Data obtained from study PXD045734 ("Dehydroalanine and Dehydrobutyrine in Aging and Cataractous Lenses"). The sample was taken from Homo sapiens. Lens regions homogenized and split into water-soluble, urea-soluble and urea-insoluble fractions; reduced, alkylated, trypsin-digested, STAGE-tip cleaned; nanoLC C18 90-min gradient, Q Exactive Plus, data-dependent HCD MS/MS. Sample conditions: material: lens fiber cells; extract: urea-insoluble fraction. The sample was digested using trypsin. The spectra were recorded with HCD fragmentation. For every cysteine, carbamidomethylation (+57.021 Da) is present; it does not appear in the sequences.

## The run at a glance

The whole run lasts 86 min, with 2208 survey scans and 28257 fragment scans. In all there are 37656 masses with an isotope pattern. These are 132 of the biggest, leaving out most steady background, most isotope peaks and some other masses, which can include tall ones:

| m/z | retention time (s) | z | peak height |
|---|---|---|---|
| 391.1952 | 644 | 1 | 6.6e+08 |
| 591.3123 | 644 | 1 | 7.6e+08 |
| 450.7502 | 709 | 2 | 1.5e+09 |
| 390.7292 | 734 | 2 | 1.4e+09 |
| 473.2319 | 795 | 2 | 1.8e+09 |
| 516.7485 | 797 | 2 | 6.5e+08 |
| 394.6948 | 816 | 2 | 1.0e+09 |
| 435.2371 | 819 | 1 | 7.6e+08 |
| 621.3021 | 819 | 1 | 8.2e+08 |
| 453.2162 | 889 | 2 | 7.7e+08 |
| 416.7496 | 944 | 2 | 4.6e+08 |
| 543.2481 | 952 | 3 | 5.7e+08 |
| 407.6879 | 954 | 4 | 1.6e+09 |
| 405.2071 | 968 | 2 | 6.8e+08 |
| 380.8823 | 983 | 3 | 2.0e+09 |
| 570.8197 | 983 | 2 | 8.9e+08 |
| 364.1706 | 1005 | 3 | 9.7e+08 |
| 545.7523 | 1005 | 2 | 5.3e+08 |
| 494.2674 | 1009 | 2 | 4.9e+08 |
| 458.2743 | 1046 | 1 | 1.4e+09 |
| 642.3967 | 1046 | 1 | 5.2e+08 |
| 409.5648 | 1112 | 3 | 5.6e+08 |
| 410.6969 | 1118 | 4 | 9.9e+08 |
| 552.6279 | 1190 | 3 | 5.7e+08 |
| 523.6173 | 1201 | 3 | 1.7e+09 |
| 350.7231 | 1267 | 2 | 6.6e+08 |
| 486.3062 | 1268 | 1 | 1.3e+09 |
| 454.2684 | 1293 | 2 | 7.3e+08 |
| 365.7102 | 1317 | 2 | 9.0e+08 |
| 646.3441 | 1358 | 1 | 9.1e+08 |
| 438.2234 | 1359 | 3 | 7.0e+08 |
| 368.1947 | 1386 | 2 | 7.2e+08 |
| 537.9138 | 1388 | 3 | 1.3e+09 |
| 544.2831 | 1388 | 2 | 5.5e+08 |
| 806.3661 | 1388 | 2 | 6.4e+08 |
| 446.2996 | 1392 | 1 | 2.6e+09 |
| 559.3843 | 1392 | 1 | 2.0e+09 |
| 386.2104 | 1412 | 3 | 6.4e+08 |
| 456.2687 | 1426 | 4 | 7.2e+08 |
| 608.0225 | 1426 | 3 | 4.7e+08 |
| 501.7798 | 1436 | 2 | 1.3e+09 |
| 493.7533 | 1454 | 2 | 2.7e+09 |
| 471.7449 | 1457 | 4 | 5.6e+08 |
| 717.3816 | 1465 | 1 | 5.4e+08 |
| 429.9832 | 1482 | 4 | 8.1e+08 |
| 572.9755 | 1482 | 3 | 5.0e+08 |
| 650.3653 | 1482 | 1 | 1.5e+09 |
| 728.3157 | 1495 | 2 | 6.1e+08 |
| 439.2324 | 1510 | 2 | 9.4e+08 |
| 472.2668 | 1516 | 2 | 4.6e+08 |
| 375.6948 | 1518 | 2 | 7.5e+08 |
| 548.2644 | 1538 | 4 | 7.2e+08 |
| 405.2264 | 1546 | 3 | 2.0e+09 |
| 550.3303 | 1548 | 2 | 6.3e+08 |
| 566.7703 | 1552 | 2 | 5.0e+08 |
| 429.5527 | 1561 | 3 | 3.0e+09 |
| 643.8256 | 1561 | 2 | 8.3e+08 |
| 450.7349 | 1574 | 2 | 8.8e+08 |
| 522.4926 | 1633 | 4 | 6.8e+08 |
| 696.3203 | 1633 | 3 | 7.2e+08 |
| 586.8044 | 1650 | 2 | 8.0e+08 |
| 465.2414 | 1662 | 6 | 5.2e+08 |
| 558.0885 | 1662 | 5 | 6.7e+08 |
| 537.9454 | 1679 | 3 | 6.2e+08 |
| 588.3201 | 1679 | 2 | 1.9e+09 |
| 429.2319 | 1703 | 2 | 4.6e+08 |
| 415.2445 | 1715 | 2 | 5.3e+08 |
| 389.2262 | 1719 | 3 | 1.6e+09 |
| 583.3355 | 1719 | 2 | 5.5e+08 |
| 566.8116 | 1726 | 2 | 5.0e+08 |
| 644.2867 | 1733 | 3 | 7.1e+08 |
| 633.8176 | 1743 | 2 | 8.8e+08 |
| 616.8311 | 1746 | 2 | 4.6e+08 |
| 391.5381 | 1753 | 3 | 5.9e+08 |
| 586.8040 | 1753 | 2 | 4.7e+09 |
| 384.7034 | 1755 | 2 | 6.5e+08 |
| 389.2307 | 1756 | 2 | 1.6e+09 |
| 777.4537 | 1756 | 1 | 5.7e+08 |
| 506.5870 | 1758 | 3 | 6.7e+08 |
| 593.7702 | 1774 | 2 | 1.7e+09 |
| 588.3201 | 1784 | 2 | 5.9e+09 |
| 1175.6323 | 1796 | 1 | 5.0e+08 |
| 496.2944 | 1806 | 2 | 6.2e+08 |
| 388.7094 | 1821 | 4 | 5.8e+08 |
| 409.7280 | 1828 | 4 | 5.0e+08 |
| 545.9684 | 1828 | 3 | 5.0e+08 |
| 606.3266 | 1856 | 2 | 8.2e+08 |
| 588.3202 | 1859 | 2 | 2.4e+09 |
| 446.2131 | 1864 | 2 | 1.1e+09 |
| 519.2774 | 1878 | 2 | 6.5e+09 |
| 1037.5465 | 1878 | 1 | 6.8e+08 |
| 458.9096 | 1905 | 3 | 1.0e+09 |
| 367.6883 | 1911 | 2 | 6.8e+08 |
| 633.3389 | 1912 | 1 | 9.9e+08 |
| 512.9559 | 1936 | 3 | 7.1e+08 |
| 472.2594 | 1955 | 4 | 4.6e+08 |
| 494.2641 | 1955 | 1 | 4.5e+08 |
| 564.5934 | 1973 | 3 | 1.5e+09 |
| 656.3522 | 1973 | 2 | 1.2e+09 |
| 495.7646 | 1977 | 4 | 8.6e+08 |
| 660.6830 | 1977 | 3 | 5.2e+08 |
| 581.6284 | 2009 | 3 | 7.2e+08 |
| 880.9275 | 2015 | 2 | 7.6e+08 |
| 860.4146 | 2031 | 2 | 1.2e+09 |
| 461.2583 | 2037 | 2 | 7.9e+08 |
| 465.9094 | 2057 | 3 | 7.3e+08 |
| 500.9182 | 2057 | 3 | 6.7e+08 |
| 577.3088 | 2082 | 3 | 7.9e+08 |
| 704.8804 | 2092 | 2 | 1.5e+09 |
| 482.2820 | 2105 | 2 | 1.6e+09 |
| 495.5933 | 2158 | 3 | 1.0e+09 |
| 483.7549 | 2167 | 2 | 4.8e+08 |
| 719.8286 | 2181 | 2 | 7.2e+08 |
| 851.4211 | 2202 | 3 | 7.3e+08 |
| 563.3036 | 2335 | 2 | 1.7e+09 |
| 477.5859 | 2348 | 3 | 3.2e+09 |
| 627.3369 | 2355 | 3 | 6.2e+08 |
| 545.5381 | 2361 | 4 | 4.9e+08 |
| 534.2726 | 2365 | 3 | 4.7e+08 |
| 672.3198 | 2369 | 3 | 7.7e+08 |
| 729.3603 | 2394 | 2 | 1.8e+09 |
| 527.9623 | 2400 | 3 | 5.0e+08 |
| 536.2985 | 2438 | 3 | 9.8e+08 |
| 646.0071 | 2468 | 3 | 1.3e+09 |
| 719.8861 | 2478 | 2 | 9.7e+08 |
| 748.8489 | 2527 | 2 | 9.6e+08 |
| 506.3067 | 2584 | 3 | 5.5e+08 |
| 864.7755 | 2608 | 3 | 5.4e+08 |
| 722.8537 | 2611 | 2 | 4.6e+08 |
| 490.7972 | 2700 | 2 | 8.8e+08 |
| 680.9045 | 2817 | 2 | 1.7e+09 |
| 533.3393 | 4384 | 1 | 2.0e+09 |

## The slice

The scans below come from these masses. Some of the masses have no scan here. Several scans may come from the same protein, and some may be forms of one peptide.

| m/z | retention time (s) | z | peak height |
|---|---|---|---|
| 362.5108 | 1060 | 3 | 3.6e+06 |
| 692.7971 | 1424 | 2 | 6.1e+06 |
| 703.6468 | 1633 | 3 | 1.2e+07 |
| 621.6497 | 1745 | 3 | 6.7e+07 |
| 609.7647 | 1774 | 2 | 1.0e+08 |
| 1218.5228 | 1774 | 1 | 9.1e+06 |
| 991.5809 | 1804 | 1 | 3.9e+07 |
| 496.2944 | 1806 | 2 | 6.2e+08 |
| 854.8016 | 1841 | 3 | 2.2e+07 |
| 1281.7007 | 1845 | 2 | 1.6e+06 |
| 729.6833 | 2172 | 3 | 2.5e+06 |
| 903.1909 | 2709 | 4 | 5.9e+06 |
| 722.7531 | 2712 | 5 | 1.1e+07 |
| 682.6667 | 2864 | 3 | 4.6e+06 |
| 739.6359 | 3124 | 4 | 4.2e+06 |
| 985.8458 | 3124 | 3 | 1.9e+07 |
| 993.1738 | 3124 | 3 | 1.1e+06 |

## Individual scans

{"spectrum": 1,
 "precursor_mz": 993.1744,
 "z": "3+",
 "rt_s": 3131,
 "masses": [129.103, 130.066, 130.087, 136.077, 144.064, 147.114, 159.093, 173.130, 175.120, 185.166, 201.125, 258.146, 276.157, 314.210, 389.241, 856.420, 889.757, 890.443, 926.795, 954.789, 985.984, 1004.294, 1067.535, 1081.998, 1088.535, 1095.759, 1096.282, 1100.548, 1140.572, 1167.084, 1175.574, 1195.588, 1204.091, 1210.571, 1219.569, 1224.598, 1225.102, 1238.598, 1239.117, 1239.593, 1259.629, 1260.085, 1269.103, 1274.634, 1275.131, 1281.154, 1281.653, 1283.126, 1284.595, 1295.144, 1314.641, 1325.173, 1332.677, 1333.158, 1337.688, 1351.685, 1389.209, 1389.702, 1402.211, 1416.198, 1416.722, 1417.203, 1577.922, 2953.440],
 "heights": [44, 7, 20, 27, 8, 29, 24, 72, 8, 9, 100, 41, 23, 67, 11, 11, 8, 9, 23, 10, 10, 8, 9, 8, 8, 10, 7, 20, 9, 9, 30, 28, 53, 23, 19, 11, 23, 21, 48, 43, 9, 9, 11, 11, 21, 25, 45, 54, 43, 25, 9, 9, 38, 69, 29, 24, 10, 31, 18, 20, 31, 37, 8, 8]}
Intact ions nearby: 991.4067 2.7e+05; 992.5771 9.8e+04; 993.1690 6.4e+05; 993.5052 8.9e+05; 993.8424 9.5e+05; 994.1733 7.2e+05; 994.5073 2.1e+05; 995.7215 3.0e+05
Peptide candidates: {"SIIVSAGPWVAFEQSNFRGEMFILEK plus a sodium ion in place of a proton (+21.982 Da), site not determined": 0.40}
Source protein: Beta-crystallin B1 (CRYBB1, P53674), if the peptide is right
Marked peaks:
201.13  b2
173.13  a2
314.21  b3
1283.13  y22 2+
1204.09  y20 2+
129.10  y1-H2O
1239.59  y21 2+
258.15  y2-H2O
1332.68  y23 2+
1389.70  y24 2+ iso1
1175.57  y19 2+
147.11  y1
1195.59  y20-NH3 2+
1295.14  b23 2+
159.09  immonium W
1351.69  b24 2+
276.16  y2
1238.60  b22 2+
130.09  y1-NH3
1416.20  b25 2+
389.24  y3
1389.21  y24 2+
130.07  y2-NH3 2+

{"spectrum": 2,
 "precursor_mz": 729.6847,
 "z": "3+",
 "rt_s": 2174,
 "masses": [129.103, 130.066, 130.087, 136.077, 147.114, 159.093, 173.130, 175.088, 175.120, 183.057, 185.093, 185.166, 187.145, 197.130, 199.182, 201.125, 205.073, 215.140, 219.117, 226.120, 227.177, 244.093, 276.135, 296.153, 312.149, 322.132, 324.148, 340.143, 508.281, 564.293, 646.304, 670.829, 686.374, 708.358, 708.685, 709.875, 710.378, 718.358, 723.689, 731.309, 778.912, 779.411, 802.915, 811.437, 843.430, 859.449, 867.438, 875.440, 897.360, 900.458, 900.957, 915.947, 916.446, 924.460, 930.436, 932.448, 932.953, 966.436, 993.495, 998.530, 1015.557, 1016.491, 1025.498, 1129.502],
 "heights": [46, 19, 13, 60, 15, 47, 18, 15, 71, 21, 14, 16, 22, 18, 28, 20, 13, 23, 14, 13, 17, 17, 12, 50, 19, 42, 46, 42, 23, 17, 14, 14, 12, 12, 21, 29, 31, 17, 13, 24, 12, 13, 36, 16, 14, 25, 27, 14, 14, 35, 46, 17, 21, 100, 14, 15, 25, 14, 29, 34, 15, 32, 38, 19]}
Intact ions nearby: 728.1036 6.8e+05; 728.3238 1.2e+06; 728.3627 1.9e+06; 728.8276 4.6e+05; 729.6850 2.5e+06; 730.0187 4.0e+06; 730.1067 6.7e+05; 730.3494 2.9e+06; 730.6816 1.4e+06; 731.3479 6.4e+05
Peptide candidates: {"HW[Oxidation]NEWGAFQPQMQSLRR": 0.70}
Source protein: Beta-crystallin B1 (CRYBB1, P53674), if the peptide is right
Marked peaks:
924.46  y15 2+
175.12  y1
159.09  immonium W
322.13  b2-H2O
340.14  b2
1025.50  y16 2+
802.92  y13 2+
998.53  y8-NH3
1016.49  y16-H2O 2+
710.38  y12 2+ iso1
709.88  y12 2+
867.44  y14 2+
508.28  y8 2+
916.45  y15-NH3 2+ iso1
312.15  a2
915.95  y15-NH3 2+
1015.56  y8
723.69  p-H2O 3+
276.14  int(GAF)

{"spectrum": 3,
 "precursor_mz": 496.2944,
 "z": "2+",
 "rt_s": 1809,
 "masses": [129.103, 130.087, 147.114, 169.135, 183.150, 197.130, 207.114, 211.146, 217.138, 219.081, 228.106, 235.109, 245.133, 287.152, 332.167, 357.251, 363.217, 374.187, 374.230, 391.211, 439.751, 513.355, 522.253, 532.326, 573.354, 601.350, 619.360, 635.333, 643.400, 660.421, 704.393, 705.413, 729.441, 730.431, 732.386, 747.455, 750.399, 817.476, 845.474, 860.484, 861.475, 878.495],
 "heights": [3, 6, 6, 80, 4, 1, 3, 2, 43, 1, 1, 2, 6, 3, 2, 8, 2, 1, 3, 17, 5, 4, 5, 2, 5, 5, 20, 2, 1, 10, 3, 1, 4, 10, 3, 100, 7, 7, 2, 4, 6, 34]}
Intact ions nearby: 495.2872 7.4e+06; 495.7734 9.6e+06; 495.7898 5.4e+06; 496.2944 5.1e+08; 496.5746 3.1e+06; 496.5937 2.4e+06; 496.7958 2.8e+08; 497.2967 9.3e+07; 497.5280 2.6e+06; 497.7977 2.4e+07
Peptide candidates: {"LMSFRPIK": 0.99}
Source protein: Beta-crystallin B1 (CRYBB1, P53674)
Marked peaks:
747.46  y6
217.14  a2
878.50  y7
391.21  int(SFR)
730.43  y6-NH3
660.42  y5
357.25  y3
817.48  a7
245.13  b2
147.11  y1
130.09  y1-NH3
861.48  y7-NH3
522.25  int(MSFR)
439.75  y7 2+
860.48  y7-H2O
513.36  y4
729.44  y6-H2O
183.15  int(PI-CO)
704.39  a6
732.39  b6
129.10  y1-H2O
207.11  int(SF-CO)
374.23  y6 2+
635.33  b5
845.47  b7
235.11  int(SF)
211.15  int(PI)
332.17  b3
643.40  y5-NH3
219.08  int(MS)

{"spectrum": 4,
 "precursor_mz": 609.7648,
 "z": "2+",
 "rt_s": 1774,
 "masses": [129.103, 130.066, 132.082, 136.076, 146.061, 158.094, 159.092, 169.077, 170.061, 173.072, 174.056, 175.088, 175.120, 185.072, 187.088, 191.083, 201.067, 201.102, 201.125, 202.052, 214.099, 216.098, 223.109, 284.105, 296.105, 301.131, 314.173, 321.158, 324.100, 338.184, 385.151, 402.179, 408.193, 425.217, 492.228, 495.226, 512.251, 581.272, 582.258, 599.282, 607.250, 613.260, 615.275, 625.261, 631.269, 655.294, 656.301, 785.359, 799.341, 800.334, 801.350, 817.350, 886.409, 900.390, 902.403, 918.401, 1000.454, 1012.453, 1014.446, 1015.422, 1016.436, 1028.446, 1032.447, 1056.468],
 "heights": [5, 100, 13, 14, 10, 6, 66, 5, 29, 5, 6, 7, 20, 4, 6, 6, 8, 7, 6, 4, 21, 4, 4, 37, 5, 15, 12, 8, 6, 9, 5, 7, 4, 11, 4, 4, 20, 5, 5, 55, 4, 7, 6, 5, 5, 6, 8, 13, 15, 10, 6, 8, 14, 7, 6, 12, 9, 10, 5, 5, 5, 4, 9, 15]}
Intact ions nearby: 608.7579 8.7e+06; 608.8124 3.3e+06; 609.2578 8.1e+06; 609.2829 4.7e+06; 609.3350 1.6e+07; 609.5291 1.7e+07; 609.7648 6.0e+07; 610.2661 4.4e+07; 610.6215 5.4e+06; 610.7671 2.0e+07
Peptide candidates: {"WNTW[Dioxidation]SSSYR": 0.90}
Source protein: Beta-crystallin B1 (CRYBB1, P53674)
Marked peaks:
159.09  immonium W
599.28  y5
284.11  b2-NH3
175.12  y1
512.25  y4
301.13  b2
799.34  y6-H2O
136.08  immonium Y
918.40  y7
425.22  y3
1032.45  y8
338.18  y2
817.35  y6
321.16  y2-NH3
900.39  y7-H2O
402.18  b3
158.09  y1-NH3
385.15  b3-NH3
1015.42  y8-NH3
581.27  y5-H2O
582.26  y5-NH3
408.19  y3-NH3
216.10  int(NT)
495.23  y4-NH3

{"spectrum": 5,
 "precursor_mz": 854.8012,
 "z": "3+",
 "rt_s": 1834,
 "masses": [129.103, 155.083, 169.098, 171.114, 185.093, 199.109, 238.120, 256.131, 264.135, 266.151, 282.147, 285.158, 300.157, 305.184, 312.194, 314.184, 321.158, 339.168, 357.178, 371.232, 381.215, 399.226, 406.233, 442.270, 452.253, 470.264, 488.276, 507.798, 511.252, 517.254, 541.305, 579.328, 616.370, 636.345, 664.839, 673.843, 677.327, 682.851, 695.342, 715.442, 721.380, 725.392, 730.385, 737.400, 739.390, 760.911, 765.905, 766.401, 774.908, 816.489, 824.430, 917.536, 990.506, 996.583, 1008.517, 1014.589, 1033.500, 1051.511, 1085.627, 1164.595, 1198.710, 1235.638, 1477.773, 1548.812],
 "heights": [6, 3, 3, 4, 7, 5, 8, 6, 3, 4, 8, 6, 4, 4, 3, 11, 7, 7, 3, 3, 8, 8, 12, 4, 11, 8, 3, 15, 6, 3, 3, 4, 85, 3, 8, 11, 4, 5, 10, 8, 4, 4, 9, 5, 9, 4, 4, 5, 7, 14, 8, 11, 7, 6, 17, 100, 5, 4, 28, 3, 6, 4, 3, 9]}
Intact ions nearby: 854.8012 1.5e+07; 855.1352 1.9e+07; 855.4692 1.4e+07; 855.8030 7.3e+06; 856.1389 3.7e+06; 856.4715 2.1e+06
Peptide candidates: {"GKGAPPAGTSPSPGTTLAPTTVPITSAK": 0.99}
Source protein: Beta-crystallin B1 (CRYBB1, P53674)
Marked peaks:
1014.59  y10
616.37  y6
1085.63  y11
1008.52  b12
507.80  y10 2+
816.49  y8
406.23  y4
314.18  b4
917.54  y9
673.84  b16-H2O 2+
1548.81  b18
739.39  b17 2+
730.39  b17-H2O 2+
282.15  int(PSP)
470.26  int(PGTTL)
238.12  int(PGT-H2O)
715.44  y7
824.43  b10
399.23  int(PTTV)
339.17  int(PSPG)
774.91  b18 2+
990.51  b12-H2O
185.09  int(SP)
129.10  y1-H2O
1198.71  y12
256.13  int(PGT)
996.58  y10-H2O
511.25  int(PPAGTS)
682.85  b16 2+
199.11  int(PT)
766.40  b18-NH3 2+
737.40  b9
266.15  int(APP)
171.11  int(PT-CO)
300.16  int(PTT)
305.18  y3
765.91  b18-H2O 2+
579.33  b7
312.19  int(PIT)
541.31  int(PGTTLA)
357.18  int(PGTT)
636.35  b8
155.08  int(PG)
264.14  int(PSP-H2O)
1477.77  b17
169.10  b2-NH3

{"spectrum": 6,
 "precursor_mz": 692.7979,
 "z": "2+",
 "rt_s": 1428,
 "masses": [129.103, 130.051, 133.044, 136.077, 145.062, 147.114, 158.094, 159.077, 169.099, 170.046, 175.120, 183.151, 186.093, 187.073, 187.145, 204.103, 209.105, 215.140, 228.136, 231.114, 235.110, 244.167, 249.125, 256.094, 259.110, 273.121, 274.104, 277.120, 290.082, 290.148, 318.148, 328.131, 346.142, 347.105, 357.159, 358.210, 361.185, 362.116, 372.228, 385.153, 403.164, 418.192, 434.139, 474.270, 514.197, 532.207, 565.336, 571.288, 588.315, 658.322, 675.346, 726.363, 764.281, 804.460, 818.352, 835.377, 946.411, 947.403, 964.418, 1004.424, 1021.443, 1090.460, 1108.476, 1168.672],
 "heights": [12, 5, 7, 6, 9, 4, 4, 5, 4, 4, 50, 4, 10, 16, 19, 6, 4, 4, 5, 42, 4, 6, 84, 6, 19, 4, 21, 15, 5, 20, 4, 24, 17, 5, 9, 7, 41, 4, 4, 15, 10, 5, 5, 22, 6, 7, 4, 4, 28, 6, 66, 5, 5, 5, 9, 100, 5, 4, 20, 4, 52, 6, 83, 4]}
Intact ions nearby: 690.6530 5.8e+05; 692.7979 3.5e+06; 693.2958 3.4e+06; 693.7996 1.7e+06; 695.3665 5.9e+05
Peptide candidates: {"EFSGECSNLADR": 0.99}
Source protein: Beta-crystallin B1 (CRYBB1, P53674)
Marked peaks:
835.38  y7
249.13  a2
1108.48  y10
675.35  y6
1021.44  y9
175.12  y1
361.19  y3
588.32  y5
474.27  y4
274.10  int(SGE)
964.42  y8
290.15  y2
259.11  b2-H2O
346.14  b3-H2O
187.07  int(GE)
277.12  b2
403.16  b4-H2O
145.06  int(SG)
818.35  y7-NH3
133.04  immonium C(cam)
532.21  b5-H2O
256.09  int(SGE-H2O)
1090.46  y10-H2O
658.32  y6-NH3
434.14  int(SGEC)
418.19  y7 2+
290.08  int(EC)
228.14  int(NL)
347.11  int(GEC)
946.41  y8-H2O
159.08  int(GE-CO)
947.40  y8-NH3
571.29  y5-NH3
273.12  y2-NH3
362.12  int(CSN)
158.09  y1-NH3
1004.42  y9-NH3
235.11  int(FS)

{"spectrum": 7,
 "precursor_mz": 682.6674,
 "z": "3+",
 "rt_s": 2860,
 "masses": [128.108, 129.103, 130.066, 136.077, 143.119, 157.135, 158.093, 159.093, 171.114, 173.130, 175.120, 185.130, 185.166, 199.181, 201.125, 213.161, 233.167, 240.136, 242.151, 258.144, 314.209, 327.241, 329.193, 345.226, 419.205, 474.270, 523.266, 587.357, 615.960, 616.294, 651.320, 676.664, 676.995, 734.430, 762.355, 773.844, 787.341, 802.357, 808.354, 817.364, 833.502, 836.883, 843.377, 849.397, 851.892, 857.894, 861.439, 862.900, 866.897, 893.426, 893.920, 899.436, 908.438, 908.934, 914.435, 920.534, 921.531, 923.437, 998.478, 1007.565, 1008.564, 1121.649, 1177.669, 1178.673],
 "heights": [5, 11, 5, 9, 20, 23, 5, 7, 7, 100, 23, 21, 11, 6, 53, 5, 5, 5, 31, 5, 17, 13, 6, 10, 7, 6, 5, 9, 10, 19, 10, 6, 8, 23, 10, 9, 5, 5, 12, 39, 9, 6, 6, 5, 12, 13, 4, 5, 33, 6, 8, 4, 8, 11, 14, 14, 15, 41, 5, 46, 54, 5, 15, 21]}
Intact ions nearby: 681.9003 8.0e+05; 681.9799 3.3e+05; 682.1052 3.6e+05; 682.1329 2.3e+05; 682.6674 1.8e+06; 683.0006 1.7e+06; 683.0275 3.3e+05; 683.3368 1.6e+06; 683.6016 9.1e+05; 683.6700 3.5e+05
Peptide candidates: {"SIIVSAGPWVAFEQSNFR with a calcium ion in place of two protons (+37.947 Da); the site is not settled": 0.40}
Source protein: Beta-crystallin B1 (CRYBB1, P53674), if the peptide is right
Marked peaks:
173.13  a2
201.13  b2
923.44  y16 2+
817.36  y14 2+
866.90  y15 2+
175.12  y1
143.12  int(VA-CO)
616.29  y16 3+ iso1
314.21  b3
914.44  y16-H2O 2+
857.89  y15-H2O 2+
808.35  y14-H2O 2+
185.17  int(IV-CO)
615.96  y16 3+
651.32  y5
773.84  y13 2+
677.00  p-NH3 3+
171.11  int(VA)
159.09  immonium W
419.21  y3-NH3
676.66  p-H2O 3+
213.16  int(IV)
158.09  y1-NH3
523.27  y4
258.14  int(VSA)
240.14  int(VSA-H2O)

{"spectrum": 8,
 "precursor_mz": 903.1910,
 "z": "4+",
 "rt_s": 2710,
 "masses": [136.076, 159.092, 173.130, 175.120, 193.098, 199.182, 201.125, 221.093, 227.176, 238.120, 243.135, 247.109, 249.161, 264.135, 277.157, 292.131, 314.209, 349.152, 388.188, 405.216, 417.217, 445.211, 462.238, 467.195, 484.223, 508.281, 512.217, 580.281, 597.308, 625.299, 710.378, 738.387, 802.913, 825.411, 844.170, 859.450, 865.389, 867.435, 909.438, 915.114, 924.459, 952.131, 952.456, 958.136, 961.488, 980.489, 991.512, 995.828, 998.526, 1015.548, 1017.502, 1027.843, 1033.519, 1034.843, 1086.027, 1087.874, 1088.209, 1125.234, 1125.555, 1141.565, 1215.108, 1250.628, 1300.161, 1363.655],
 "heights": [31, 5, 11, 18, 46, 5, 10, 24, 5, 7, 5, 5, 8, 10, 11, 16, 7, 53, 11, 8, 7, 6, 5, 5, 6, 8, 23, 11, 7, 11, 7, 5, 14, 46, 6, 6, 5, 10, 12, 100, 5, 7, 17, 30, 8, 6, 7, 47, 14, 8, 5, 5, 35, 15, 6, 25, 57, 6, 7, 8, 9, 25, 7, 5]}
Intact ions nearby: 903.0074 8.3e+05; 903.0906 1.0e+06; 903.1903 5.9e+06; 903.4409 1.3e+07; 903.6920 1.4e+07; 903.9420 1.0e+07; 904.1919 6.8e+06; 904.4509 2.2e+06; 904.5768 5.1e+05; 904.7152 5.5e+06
Peptide candidates: {"GYQYLLEPGDFRHWNEWGAFQPQMQSLRR": 0.90}
Source protein: Beta-crystallin B1 (CRYBB1, P53674)
Marked peaks:
915.11  y22 3+
1088.21  y26 3+ iso1
349.15  b3
995.83  y24 3+
193.10  a2
825.41  y19 3+
1033.52  y25 3+
136.08  immonium Y
958.14  y23 3+
1087.87  y26 3+
221.09  b2
512.22  b4
175.12  y1
292.13  int(YQ)
998.53  y8-NH3
802.91  y13 2+
277.16  int(YL)
625.30  b5
173.13  int(SL-CO)
201.13  int(SL)
867.44  b7
264.14  int(YQ-CO)
1015.55  y8
508.28  y8 2+
249.16  int(YL-CO)
405.22  int(QYL)
597.31  a5
484.22  a4
1086.03  y17 2+
1363.66  y22-NH3 2+
243.14  int(LE)
1017.50  y16 2+
199.18  int(LL-CO)
159.09  immonium W
227.18  int(LL)
738.39  b6
924.46  y15 2+

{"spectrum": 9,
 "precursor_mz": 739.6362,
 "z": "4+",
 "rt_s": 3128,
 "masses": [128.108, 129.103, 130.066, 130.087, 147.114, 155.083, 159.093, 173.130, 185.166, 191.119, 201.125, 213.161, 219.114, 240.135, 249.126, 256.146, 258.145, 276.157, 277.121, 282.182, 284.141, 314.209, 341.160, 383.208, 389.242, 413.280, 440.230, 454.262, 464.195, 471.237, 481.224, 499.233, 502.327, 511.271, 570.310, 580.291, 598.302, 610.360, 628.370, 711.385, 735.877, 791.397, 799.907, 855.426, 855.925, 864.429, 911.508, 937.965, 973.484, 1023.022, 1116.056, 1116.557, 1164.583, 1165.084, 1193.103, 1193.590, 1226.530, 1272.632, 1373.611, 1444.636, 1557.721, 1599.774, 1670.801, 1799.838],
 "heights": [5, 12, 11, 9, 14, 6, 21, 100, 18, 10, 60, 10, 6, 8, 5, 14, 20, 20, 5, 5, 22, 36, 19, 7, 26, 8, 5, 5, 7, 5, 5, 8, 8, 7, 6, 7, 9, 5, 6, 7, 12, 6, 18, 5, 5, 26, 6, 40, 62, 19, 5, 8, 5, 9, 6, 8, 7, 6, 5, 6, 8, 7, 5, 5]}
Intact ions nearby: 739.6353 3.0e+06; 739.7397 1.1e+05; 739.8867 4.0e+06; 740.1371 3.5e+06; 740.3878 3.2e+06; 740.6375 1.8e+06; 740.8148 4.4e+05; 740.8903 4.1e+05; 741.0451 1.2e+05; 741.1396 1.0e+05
Peptide candidates: {"SIIVSAGPWVAFEQSNFRGEMFILEK": 0.99}
Source protein: Beta-crystallin B1 (CRYBB1, P53674)
Marked peaks:
173.13  a2
973.48  y16 2+
201.13  b2
937.97  y15 2+
314.21  b3
864.43  y14 2+
389.24  y3
284.14  int(PW)
159.09  immonium W
258.15  y2-H2O
276.16  y2
341.16  int(GPW)
1023.02  y17 2+
799.91  y13 2+
185.17  int(IV-CO)
256.15  int(PW-CO)
147.11  y1
129.10  y1-H2O
735.88  y12 2+
213.16  int(IV)
191.12  int(AF-CO)
130.09  y1-NH3
1165.08  y19 2+ iso1
502.33  y4
1116.56  y18 2+ iso1
413.28  b4
383.21  int(PWV)
219.11  int(AF)
628.37  b7
791.40  y13-NH3 2+
155.08  int(GP)
911.51  b9
1193.10  y20 2+
249.13  int(FE-CO)
855.93  y14-H2O 2+ iso1
1164.58  y19 2+
440.23  int(GPWV)
277.12  int(FE)
610.36  b7-H2O
855.43  y14-H2O 2+
1116.06  y18 2+

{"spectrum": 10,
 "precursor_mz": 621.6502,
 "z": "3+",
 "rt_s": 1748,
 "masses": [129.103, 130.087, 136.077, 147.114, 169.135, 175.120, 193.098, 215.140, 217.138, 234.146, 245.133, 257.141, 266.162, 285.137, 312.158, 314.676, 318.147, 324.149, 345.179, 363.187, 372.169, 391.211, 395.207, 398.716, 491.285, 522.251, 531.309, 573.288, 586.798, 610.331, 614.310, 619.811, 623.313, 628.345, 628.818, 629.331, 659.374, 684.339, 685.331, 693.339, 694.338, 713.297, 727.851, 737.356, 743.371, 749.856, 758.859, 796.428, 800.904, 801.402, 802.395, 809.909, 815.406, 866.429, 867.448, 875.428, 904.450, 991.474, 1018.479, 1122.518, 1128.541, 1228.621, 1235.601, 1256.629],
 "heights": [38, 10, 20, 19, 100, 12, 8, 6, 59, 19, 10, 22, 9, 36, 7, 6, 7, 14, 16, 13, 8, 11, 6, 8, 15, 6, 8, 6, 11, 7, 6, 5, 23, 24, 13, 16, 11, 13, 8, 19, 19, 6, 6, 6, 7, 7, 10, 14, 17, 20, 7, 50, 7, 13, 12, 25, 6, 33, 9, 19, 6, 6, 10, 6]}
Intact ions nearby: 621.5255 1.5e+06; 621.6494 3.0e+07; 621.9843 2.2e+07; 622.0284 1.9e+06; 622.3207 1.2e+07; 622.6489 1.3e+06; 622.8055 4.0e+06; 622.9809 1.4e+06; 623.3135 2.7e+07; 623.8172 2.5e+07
Peptide candidates: not identified

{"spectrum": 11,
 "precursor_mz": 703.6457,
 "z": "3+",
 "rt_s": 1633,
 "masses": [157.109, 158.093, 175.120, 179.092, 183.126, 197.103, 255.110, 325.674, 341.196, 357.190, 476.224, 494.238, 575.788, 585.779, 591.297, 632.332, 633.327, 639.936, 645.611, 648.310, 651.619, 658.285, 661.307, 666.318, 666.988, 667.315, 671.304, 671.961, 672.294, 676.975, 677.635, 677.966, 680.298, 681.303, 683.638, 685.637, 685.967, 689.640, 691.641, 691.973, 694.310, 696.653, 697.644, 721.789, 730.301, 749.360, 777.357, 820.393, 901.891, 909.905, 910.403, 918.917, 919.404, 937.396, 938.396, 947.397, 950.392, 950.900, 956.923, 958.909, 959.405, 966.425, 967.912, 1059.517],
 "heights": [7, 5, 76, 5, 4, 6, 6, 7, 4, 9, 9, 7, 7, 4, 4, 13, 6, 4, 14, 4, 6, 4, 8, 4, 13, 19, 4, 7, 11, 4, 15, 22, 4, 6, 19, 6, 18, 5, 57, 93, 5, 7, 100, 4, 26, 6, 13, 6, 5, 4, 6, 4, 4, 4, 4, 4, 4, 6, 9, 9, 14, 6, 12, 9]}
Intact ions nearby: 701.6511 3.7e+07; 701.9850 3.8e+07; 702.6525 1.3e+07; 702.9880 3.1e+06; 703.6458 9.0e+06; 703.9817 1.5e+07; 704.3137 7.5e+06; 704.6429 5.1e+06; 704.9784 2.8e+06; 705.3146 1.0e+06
Peptide candidates: {"RAEFSGECSNLADRGFDR with a sodium ion in place of a proton (+21.982 Da); the site is not settled": 0.40}
Source protein: Beta-crystallin B1 (CRYBB1, P53674), if the peptide is right
Marked peaks:
697.64  p-H2O 3+
175.12  y1
730.30  b13 2+
959.41  b17-NH3 2+
632.33  y5-H2O
967.91  b17 2+
958.91  b17-H2O 2+
357.19  b3
476.22  y4-H2O
325.67  y5 2+
157.11  y1-H2O
494.24  y4
575.79  y10 2+
910.40  b16 2+
158.09  y1-NH3
901.89  b16-NH3 2+
648.31  b6
591.30  b5
721.79  b13-NH3 2+

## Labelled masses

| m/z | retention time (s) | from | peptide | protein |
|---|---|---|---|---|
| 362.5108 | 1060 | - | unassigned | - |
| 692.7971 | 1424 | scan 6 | EFSGECSNLADR | CRYBB1 |
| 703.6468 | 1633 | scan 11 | RAEFSGECSNLADRGFDR with a sodium ion in place of a proton (+21.982 Da); the site is not settled (only a guess) | CRYBB1, if the peptide is right |
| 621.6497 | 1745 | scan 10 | unassigned | - |
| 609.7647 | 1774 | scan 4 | WNTW[Dioxidation]SSSYR | CRYBB1 |
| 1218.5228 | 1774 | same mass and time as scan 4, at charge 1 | WNTW[Dioxidation]SSSYR | CRYBB1 |
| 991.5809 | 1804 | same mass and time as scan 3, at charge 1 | LMSFRPIK | CRYBB1 |
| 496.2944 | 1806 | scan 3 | LMSFRPIK | CRYBB1 |
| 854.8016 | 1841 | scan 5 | GKGAPPAGTSPSPGTTLAPTTVPITSAK | CRYBB1 |
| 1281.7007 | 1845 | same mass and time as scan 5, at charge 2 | GKGAPPAGTSPSPGTTLAPTTVPITSAK | CRYBB1 |
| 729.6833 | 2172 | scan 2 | HW[Oxidation]NEWGAFQPQMQSLRR (uncertain) | CRYBB1, if the peptide is right |
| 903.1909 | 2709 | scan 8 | GYQYLLEPGDFRHWNEWGAFQPQMQSLRR | CRYBB1 |
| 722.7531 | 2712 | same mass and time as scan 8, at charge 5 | GYQYLLEPGDFRHWNEWGAFQPQMQSLRR | CRYBB1 |
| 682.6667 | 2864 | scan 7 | SIIVSAGPWVAFEQSNFR and a calcium ion in place of two protons (+37.947 Da), position not fixed by the fragments (only a guess) | CRYBB1, if the peptide is right |
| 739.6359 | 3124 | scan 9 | SIIVSAGPWVAFEQSNFRGEMFILEK | CRYBB1 |
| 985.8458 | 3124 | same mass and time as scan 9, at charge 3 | SIIVSAGPWVAFEQSNFRGEMFILEK | CRYBB1 |
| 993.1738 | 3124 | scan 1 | SIIVSAGPWVAFEQSNFRGEMFILEK plus a sodium ion in place of a proton (+21.982 Da), site not determined (only a guess) | CRYBB1, if the peptide is right |

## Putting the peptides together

- Scans 3, 4, 5, 6, 8 and 9: 6 peptides of Beta-crystallin B1 (CRYBB1, P53674). These scans cover residues 23-50, 75-86, 93-118, 124-132, 136-143 and 203-231 of its 252 residues. Scans 1, 2, 7 and 11 may belong here too.